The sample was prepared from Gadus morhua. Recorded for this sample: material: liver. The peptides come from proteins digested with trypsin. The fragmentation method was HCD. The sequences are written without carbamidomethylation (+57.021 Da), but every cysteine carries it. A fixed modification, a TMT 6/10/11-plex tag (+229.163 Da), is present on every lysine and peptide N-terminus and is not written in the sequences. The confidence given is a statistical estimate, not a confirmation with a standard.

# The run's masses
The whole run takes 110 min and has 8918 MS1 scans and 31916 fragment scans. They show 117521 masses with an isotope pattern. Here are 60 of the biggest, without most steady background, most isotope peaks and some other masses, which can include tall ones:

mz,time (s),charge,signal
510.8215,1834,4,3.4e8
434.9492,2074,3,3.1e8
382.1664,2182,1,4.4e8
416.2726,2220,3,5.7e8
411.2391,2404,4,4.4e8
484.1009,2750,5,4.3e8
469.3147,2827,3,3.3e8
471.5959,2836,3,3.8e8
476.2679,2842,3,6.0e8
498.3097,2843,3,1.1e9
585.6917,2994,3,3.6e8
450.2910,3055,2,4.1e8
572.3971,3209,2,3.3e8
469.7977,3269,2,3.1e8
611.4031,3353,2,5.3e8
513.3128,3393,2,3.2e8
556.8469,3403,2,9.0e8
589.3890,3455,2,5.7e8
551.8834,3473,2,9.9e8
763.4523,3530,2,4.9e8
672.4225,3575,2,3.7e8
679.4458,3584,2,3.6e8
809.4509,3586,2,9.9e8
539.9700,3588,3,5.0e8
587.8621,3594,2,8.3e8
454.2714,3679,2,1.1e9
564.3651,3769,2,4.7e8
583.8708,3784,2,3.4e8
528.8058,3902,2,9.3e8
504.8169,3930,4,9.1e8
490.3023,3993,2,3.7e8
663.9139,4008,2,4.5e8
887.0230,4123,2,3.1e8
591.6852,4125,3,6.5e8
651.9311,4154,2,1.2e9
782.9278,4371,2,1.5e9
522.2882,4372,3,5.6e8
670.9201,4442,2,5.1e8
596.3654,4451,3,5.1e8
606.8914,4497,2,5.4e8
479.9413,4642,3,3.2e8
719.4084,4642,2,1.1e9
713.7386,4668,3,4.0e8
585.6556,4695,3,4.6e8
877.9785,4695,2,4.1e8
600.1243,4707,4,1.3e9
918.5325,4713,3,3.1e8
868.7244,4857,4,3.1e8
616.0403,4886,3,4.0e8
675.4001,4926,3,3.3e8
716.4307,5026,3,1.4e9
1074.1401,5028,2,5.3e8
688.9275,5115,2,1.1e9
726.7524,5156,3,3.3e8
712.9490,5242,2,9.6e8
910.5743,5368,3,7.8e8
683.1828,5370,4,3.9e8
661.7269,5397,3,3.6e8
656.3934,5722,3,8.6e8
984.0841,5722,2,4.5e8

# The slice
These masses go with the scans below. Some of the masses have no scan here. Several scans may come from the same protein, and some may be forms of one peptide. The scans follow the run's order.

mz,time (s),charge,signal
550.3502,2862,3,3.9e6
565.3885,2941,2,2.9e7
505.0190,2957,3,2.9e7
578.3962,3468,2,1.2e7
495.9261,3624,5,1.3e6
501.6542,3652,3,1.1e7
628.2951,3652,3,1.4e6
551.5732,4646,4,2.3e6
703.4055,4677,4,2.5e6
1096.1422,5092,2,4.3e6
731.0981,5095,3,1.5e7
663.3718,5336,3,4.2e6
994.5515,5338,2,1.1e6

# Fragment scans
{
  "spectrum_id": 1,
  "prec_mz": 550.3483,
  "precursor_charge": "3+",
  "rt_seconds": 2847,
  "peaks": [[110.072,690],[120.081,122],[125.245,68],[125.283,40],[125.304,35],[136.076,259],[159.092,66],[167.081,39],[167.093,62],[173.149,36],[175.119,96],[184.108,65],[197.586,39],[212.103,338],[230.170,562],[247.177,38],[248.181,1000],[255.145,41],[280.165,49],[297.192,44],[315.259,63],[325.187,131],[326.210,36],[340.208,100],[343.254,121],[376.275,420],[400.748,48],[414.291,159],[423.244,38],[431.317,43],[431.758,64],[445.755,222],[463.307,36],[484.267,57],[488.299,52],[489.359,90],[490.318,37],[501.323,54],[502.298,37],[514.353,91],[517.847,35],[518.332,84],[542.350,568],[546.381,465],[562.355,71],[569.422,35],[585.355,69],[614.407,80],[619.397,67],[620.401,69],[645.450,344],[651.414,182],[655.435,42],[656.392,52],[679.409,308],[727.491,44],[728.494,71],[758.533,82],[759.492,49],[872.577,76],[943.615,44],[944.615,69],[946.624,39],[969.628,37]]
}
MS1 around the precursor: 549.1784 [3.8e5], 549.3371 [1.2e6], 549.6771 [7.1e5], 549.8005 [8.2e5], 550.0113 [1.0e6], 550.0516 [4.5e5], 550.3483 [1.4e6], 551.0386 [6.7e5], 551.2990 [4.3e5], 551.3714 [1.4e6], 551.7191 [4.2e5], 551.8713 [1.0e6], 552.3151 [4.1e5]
Candidate sequences:
1) LAQHPNIVGLK via the M+1 peak: 99%
Labelled peaks:
- H immonium, 110.072
- b3, 542.350
- cleaved tag, 230.170
- y3, 546.381
- y1, 376.275
- y4, 645.450
- int(PN), 212.103
- b4, 679.409
- b6^2, 445.755
- a4, 651.414
- b2, 414.291
- int(PNI), 325.187
- b1, 343.254
- b4^2, 340.208
- a3, 514.353
- y2, 489.359
- y5, 758.533
- y6, 872.577
- int(PN-CO), 184.108
- a1, 315.259
- y7, 969.628
- b7^2, 502.298

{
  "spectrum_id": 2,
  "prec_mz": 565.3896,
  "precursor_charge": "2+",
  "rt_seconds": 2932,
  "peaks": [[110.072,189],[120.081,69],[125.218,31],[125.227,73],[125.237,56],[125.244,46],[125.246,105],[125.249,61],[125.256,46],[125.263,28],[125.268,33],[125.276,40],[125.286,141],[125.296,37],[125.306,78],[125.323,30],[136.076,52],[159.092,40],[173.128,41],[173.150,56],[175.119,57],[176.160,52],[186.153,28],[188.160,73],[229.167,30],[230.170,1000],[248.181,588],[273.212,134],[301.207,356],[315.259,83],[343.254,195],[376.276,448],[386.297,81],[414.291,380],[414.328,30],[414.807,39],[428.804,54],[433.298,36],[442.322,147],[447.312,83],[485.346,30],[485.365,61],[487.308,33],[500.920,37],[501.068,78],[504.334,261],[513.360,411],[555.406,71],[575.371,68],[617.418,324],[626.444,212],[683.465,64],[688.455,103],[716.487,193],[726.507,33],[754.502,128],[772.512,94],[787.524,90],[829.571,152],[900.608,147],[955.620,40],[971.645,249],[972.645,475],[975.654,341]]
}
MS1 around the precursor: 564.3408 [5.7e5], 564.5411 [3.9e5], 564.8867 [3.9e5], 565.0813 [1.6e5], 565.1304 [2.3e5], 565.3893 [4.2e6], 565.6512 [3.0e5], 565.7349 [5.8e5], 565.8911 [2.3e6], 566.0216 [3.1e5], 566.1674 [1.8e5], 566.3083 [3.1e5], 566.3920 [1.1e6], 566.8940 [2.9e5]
Candidate sequences:
1) VLLAAGK: 35%
2) LVLAAGK: 30%
The order of two neighbouring residues is in doubt.
Labelled peaks for the leading candidate:
- cleaved tag, 230.170
- y1, 376.276
- y3, 504.334
- b4, 626.444
- b2, 442.322
- b6, 754.502
- y5, 688.455
- b3, 555.406
- y4, 575.371
- y2, 433.298
- y3-NH3, 487.308
- a6, 726.507
- a2, 414.328

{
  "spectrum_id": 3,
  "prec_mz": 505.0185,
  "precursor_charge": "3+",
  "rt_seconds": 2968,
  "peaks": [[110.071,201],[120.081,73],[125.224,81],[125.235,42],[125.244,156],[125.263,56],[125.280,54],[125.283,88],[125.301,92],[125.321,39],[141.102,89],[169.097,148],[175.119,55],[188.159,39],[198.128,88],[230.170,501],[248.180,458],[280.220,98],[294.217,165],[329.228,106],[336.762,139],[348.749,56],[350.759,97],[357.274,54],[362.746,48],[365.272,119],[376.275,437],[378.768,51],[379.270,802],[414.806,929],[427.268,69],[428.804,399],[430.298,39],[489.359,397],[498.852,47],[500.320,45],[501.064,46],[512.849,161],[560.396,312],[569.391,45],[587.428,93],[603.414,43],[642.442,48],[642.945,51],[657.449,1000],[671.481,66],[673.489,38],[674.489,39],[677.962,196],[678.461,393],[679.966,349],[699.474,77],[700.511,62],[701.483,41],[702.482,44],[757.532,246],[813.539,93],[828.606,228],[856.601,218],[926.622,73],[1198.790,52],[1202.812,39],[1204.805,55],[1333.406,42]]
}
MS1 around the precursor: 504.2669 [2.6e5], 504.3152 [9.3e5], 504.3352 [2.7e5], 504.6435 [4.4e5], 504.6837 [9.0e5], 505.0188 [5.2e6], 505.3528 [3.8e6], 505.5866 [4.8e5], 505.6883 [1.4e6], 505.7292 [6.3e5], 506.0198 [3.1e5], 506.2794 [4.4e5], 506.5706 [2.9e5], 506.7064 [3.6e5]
Candidate sequences:
1) KLGVPALK: 99%
Labelled peaks:
- y4, 657.449
- b3^2, 379.270
- cleaved tag, 230.170
- y1, 376.275
- b4^2, 428.804
- y2, 489.359
- y3, 560.396
- b3, 757.532
- a4, 828.606
- b4, 856.601
- b1^2, 294.217
- b6^2, 512.849
- int(PA), 169.097
- y4^2, 329.228
- b2^2, 350.759
- b1, 587.428
- y6, 813.539
- int(PA-CO), 141.102
- y7, 926.622
- b2, 700.511
- b7^2, 569.391

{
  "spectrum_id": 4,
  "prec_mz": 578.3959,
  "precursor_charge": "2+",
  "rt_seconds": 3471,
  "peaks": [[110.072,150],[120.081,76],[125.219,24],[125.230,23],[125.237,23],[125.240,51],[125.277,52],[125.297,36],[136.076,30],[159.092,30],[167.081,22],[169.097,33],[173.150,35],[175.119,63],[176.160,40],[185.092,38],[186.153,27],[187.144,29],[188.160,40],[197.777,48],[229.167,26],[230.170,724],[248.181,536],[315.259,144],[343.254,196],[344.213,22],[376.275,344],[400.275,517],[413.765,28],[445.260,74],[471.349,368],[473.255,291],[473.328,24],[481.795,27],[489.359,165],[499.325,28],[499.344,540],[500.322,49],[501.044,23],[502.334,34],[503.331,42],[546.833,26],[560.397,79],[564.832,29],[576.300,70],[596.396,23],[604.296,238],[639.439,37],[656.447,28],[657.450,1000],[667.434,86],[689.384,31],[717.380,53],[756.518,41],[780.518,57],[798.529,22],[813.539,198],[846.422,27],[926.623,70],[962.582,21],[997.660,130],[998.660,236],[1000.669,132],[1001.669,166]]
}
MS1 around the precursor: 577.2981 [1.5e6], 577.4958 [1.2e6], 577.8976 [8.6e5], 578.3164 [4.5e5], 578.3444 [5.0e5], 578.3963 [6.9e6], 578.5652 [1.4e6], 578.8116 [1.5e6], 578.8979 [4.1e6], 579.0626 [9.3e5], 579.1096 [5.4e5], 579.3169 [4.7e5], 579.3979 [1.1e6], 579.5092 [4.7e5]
Compared with scan 3, this peptide measures about 357.26 Da lighter. The peaks in common include that scan's y1, y2, y3, y4 and y6. Shifted by that mass: that scan's b2 to 343.254 (b1 here), b3 to 400.275 (b2 here), b4 to 499.344 (b3 here).
Candidate sequences:
1) LGVPALK: 99%
Labelled peaks:
- y4, 657.450
- cleaved tag, 230.170
- b3, 499.344
- b2, 400.275
- a3, 471.349
- y1, 376.275
- y6, 813.539
- b1, 343.254
- y2, 489.359
- a1, 315.259
- b5, 667.434
- y3, 560.397
- b6, 780.518
- y5, 756.518
- y4-H2O, 639.439
- int(PA), 169.097
- b4, 596.396

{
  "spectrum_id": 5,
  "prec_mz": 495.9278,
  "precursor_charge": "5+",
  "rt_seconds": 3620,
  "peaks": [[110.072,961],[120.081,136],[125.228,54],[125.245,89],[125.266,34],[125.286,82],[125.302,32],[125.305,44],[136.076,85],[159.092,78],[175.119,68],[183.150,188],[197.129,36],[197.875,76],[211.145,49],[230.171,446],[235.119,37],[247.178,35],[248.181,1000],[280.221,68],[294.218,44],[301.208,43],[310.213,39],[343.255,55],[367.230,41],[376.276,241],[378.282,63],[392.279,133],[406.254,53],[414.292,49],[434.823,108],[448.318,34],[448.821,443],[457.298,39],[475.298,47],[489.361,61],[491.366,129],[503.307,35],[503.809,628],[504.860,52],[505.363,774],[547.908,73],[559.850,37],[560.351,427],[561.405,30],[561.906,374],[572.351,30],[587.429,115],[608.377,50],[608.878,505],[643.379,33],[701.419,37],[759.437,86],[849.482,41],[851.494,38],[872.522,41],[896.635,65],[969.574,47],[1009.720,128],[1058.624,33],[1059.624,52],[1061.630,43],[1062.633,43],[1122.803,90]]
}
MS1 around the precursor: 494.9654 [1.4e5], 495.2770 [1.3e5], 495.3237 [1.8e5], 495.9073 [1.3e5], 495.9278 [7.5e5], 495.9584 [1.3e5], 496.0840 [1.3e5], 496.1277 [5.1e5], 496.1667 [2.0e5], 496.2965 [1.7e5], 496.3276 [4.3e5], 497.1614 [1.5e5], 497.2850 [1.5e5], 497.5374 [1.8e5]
Candidate sequences: unidentified

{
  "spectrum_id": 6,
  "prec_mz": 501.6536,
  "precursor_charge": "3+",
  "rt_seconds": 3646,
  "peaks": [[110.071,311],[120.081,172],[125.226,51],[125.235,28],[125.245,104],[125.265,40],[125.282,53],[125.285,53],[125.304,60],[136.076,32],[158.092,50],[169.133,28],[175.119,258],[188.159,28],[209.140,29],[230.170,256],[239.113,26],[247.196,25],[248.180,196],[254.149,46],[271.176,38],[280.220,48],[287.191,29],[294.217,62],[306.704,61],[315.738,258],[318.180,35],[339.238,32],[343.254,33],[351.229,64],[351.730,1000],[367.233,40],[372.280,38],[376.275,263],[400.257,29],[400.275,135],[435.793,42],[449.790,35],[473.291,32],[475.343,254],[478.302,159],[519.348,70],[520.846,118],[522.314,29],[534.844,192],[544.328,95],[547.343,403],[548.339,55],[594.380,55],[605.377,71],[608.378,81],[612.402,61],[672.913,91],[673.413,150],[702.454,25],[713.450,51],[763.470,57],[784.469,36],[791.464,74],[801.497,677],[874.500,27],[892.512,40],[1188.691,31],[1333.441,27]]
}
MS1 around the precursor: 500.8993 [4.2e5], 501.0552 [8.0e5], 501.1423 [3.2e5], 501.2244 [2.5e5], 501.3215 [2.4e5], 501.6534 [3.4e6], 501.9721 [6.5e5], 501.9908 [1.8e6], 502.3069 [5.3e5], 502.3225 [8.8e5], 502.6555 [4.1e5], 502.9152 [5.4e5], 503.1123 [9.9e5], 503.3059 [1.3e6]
Candidate sequences:
1) KDPVGLFLR: 99%
Labelled peaks:
- b2^2, 351.730
- y7, 801.497
- y1, 175.119
- cleaved tag, 230.170
- b6^2, 534.844
- F immonium, 120.081
- b5^2, 478.302
- b7^2, 608.378
- y5, 605.377
- b1^2, 294.217
- y1-NH3, 158.092
- int(PVG), 254.149
- int(PVGL), 367.233
- y2-NH3, 271.176
- y7-NH3, 784.469
- b4^2, 449.790
- int(GLF), 318.180
- b3^2, 400.257
- b2, 702.454

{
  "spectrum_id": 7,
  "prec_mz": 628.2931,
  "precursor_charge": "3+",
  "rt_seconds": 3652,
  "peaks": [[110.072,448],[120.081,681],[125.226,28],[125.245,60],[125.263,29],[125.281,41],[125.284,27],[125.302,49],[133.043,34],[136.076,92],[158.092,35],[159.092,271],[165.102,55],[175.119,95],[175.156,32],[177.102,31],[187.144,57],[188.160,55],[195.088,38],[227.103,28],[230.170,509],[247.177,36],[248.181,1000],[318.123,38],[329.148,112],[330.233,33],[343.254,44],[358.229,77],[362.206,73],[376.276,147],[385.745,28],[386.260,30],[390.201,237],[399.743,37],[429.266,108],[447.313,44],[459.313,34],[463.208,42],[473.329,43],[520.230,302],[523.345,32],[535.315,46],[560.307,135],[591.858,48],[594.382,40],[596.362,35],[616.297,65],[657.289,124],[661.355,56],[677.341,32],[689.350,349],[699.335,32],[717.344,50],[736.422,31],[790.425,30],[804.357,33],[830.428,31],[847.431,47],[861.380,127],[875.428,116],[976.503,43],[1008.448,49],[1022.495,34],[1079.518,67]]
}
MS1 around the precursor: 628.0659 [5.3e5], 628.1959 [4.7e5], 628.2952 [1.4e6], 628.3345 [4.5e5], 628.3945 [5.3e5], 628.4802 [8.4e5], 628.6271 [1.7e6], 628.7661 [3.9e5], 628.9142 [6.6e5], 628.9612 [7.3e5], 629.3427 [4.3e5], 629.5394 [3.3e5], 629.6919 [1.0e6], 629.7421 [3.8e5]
Candidate sequences:
1) QAMEWFGFHGGACR: 99%
Labelled peaks:
- F immonium, 120.081
- cleaved tag, 230.170
- H immonium, 110.072
- b4, 689.350
- y5, 520.230
- W immonium, 159.092
- b3, 560.307
- y8, 861.380
- y6, 657.289
- b5, 875.428
- y6^2, 329.148
- b2, 429.266
- y1, 175.119
- b1, 358.229
- b7, 1079.518
- a4, 661.355
- y9, 1008.448
- a5, 847.431
- y4, 463.208
- y2-NH3, 318.123
- int(HG), 195.088
- y1-NH3, 158.092
- C(cam) immonium, 133.043
- b6, 1022.495
- y7, 804.357
- a1, 330.233

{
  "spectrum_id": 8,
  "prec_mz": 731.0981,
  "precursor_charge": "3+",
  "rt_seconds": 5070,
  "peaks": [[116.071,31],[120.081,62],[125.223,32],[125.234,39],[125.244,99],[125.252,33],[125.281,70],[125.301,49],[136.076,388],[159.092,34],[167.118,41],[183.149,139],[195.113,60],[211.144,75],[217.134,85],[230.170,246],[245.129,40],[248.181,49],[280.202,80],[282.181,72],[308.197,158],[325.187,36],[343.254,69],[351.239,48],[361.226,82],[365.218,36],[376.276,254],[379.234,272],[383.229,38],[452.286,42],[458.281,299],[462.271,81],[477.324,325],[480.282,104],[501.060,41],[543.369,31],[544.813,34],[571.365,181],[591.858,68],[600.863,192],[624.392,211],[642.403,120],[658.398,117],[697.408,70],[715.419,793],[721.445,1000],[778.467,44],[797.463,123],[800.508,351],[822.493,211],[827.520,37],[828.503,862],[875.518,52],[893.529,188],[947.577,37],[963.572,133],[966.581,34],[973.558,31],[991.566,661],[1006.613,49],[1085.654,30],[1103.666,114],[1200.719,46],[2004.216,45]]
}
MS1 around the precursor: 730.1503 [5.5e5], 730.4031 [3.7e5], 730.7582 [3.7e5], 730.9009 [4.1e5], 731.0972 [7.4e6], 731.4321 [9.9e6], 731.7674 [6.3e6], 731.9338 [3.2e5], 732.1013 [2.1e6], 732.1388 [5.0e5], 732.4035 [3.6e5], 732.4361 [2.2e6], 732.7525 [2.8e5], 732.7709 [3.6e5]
Candidate sequences:
1) LDISGIYPPIATPFTK: 99%
Labelled peaks:
- y4, 721.445
- b6, 828.503
- b5, 715.419
- b7, 991.566
- Y immonium, 136.076
- a6, 800.508
- y2, 477.324
- b2, 458.281
- int(PPIA), 379.234
- y1, 376.276
- cleaved tag, 230.170
- y5, 822.493
- y3, 624.392
- y9^2, 600.863
- y6, 893.529
- b3, 571.365
- int(PPI), 308.197
- int(PI-CO), 183.149
- a7, 963.572
- b4, 658.398
- y8, 1103.666
- int(PPIAT), 480.282
- int(PF-CO), 217.134
- y4^2, 361.226
- int(PI), 211.144
- int(PIA), 282.181
- b5-H2O, 697.408
- b1, 343.254
- y9-H2O^2, 591.858
- F immonium, 120.081
- int(PP), 195.113
- y6-H2O, 875.518
- y7, 1006.613
- y9, 1200.719
- int(PP-CO), 167.118
- int(PF), 245.129
- int(PIAT), 383.229
- a3, 543.369
- b7-H2O, 973.558
- y8-H2O, 1085.654

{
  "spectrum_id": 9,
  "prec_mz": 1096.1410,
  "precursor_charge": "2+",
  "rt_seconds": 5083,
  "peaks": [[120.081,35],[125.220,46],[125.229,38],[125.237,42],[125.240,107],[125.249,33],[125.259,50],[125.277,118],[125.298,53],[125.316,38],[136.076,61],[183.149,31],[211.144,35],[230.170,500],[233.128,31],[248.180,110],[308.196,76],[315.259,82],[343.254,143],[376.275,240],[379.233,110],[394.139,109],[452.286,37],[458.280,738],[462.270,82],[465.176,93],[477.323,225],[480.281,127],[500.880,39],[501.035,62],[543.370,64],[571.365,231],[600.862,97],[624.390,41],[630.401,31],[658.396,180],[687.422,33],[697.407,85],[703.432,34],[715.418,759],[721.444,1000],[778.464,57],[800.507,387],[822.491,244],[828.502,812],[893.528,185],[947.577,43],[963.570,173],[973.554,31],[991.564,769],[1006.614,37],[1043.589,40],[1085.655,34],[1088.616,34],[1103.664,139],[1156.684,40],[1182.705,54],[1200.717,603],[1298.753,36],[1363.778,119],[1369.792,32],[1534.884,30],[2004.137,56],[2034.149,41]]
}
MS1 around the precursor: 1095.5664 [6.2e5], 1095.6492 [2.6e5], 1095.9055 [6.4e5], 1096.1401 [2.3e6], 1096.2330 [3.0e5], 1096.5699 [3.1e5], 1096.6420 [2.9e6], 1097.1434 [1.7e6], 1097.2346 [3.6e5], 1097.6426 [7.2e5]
The same neutral mass as scan 8, at another charge and at about the same time. The peaks in common include scan 8's y3, y4, y5, y6, y7, y8, y9 and y9^2.
Candidate sequences:
1) LDISGIYPPIATPFTK: 99%
Labelled peaks:
- y4, 721.444
- b6, 828.502
- b7, 991.564
- b5, 715.418
- b2, 458.280
- y9, 1200.717
- cleaved tag, 230.170
- a6, 800.507
- y5, 822.491
- y1, 376.275
- b3, 571.365
- y2, 477.323
- y6, 893.528
- b4, 658.396
- a7, 963.570
- b1, 343.254
- y8, 1103.664
- int(PPIAT), 480.281
- y10, 1363.778
- int(PPIA), 379.233
- y9^2, 600.862
- b5-H2O, 697.407
- a1, 315.259
- int(PPI), 308.196
- a3, 543.370
- Y immonium, 136.076
- y9-H2O, 1182.705
- y3, 624.390
- y7, 1006.614
- b10, 1298.753
- int(PI), 211.144
- F immonium, 120.081
- y4-H2O, 703.432
- b8, 1088.616
- y8-H2O, 1085.655
- a5, 687.422
- b11, 1369.792
- b7-H2O, 973.554
- a4, 630.401
- int(PI-CO), 183.149

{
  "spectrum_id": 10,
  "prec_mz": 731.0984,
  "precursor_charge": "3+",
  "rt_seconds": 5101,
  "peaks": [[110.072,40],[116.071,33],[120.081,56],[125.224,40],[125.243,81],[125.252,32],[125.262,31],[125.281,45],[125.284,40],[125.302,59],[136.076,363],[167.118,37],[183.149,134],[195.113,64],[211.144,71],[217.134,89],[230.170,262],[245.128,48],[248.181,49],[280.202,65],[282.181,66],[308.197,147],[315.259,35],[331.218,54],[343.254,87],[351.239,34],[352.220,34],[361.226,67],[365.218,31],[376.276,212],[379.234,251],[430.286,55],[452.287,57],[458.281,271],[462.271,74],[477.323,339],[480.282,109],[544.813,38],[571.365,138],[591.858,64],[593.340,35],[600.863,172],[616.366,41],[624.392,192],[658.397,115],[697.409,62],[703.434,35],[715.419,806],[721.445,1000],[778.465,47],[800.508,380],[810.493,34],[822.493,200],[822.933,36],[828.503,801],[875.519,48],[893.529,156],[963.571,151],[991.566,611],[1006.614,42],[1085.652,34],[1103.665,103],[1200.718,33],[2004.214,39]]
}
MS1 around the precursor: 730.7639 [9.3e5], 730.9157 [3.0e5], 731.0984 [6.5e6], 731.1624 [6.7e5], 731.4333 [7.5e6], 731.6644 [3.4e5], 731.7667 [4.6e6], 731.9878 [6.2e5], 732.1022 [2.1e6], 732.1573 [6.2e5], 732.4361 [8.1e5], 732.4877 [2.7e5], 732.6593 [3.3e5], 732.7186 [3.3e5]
Same precursor as scan 8. The peaks in common include that scan's y4, y4^2, y5, y6, y7, y8, y9 and y9^2.
Candidate sequences:
1) LDISGIYPPIATPFTK: 99%
Labelled peaks:
- y4, 721.445
- b5, 715.419
- b6, 828.503
- b7, 991.566
- a6, 800.508
- Y immonium, 136.076
- y2, 477.323
- b2, 458.281
- cleaved tag, 230.170
- int(PPIA), 379.234
- y1, 376.276
- y5, 822.493
- y3, 624.392
- y9^2, 600.863
- y6, 893.529
- a7, 963.571
- int(PPI), 308.197
- b3, 571.365
- int(PI-CO), 183.149
- b4, 658.397
- int(PPIAT), 480.282
- y8, 1103.665
- int(PF-CO), 217.134
- b1, 343.254
- int(PI), 211.144
- y4^2, 361.226
- int(PIA), 282.181
- int(PP), 195.113
- y9-H2O^2, 591.858
- b5-H2O, 697.409
- F immonium, 120.081
- a2, 430.286
- int(PF), 245.128
- y6-H2O, 875.519
- y7, 1006.614
- int(PP-CO), 167.118
- a1, 315.259
- y4-H2O, 703.434
- y4-H2O^2, 352.220
- b6-H2O, 810.493
- y8-H2O, 1085.652
- y9, 1200.718

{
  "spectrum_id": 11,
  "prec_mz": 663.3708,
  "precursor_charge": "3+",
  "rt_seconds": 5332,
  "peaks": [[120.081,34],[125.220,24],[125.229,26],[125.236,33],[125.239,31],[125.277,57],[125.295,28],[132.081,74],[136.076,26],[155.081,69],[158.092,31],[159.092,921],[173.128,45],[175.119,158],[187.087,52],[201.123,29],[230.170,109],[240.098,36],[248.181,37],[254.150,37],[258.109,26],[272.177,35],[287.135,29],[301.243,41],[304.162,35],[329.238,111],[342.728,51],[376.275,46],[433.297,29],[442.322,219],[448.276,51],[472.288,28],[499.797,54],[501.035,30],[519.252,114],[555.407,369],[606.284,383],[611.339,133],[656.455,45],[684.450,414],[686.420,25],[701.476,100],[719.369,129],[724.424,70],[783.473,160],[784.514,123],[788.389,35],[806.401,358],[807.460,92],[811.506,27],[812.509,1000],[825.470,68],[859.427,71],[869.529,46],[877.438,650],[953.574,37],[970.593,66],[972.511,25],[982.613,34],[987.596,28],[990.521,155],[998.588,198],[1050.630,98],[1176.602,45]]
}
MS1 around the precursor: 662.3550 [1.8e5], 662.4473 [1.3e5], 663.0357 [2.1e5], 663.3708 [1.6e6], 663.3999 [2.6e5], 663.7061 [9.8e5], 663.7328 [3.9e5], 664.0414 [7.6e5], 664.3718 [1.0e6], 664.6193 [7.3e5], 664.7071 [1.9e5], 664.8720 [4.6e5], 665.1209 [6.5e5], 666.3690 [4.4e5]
Candidate sequences:
1) VLLEQWLASISSQER: 99%
Labelled peaks:
- b5, 812.509
- W immonium, 159.092
- y8, 877.438
- b4, 684.450
- y5, 606.284
- b3, 555.407
- y7, 806.401
- b2, 442.322
- b6, 998.588
- y1, 175.119
- y9, 990.521
- y6, 719.369
- a5, 784.514
- y4, 519.252
- b1, 329.238
- cleaved tag, 230.170
- y8-H2O, 859.427
- a6, 970.593
- a4, 656.455
- int(SI-CO), 173.128
- y10, 1176.602
- a1, 301.243
- int(EQ-H2O), 240.098
- y2, 304.162
- y7-H2O, 788.389
- y1-NH3, 158.092
- int(SI), 201.123
- y2-NH3, 287.135
- int(EQ), 258.109
- y9-H2O, 972.511

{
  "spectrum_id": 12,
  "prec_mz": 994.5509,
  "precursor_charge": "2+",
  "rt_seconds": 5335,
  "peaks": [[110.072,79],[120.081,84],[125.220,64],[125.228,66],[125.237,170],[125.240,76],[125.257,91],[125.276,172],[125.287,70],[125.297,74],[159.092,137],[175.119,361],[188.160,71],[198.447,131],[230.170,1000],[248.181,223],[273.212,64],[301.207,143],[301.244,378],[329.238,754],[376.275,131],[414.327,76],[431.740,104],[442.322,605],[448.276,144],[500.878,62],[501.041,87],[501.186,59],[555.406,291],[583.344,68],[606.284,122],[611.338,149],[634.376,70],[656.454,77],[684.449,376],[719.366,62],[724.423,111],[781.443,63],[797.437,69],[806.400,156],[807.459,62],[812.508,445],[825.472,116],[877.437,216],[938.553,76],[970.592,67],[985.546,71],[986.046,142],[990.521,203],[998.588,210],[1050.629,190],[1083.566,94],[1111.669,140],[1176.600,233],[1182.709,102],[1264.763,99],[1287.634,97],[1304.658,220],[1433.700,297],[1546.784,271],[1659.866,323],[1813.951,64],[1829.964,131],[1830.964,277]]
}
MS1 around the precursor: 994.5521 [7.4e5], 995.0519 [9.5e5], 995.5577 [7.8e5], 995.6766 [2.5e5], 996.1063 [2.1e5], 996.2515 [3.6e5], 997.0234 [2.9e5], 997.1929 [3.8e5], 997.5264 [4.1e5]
The same neutral mass as scan 11, at another charge and at about the same time. The peaks in common include that scan's b6, y1, y5, y6, y7, y8, y9 and y10.
Candidate sequences:
1) VLLEQWLASISSQER: 99%
Labelled peaks:
- cleaved tag, 230.170
- b1, 329.238
- b2, 442.322
- b5, 812.508
- a1, 301.244
- b4, 684.449
- y1, 175.119
- y14, 1659.866
- y12, 1433.700
- b3, 555.406
- y13, 1546.784
- y10, 1176.600
- y11, 1304.658
- y8, 877.437
- b6, 998.588
- y9, 990.521
- y7, 806.400
- precursor-NH3^2, 986.046
- b7, 1111.669
- W immonium, 159.092
- y5, 606.284
- b8, 1182.709
- y11-NH3, 1287.634
- a4, 656.454
- a2, 414.327
- precursor-H2O^2, 985.546
- a6, 970.592
- y6, 719.366

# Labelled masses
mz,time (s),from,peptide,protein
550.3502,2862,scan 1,LAQHPNIVGLK via the M+1 peak,hoga1
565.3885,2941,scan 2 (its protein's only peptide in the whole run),VLLAAGK (only a guess),"MRC2, if the peptide is right (rests on one peptide)"
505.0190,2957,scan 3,KLGVPALK,hoga1
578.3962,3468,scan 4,LGVPALK,hoga1
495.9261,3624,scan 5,unknown,-
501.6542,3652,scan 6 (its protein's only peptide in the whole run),KDPVGLFLR,RBP4 (rests on one peptide)
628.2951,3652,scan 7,QAMEWFGFHGGACR,hoga1
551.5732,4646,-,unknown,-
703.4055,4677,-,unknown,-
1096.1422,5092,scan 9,LDISGIYPPIATPFTK,hoga1
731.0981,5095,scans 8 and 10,LDISGIYPPIATPFTK,hoga1
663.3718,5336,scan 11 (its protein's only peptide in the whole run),VLLEQWLASISSQER,ubtf (rests on one peptide)
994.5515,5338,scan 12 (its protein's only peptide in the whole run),VLLEQWLASISSQER,ubtf (rests on one peptide)

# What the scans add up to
- Scans 1, 3, 4, 7, 8, 9 and 10: 5 peptides of 4-hydroxy-2-oxoglutarate aldolase, mitochondrial (hoga1, A0A8C5C0Z5). These scans cover residues 34-49, 187-197 and 283-304 of its 328 residues.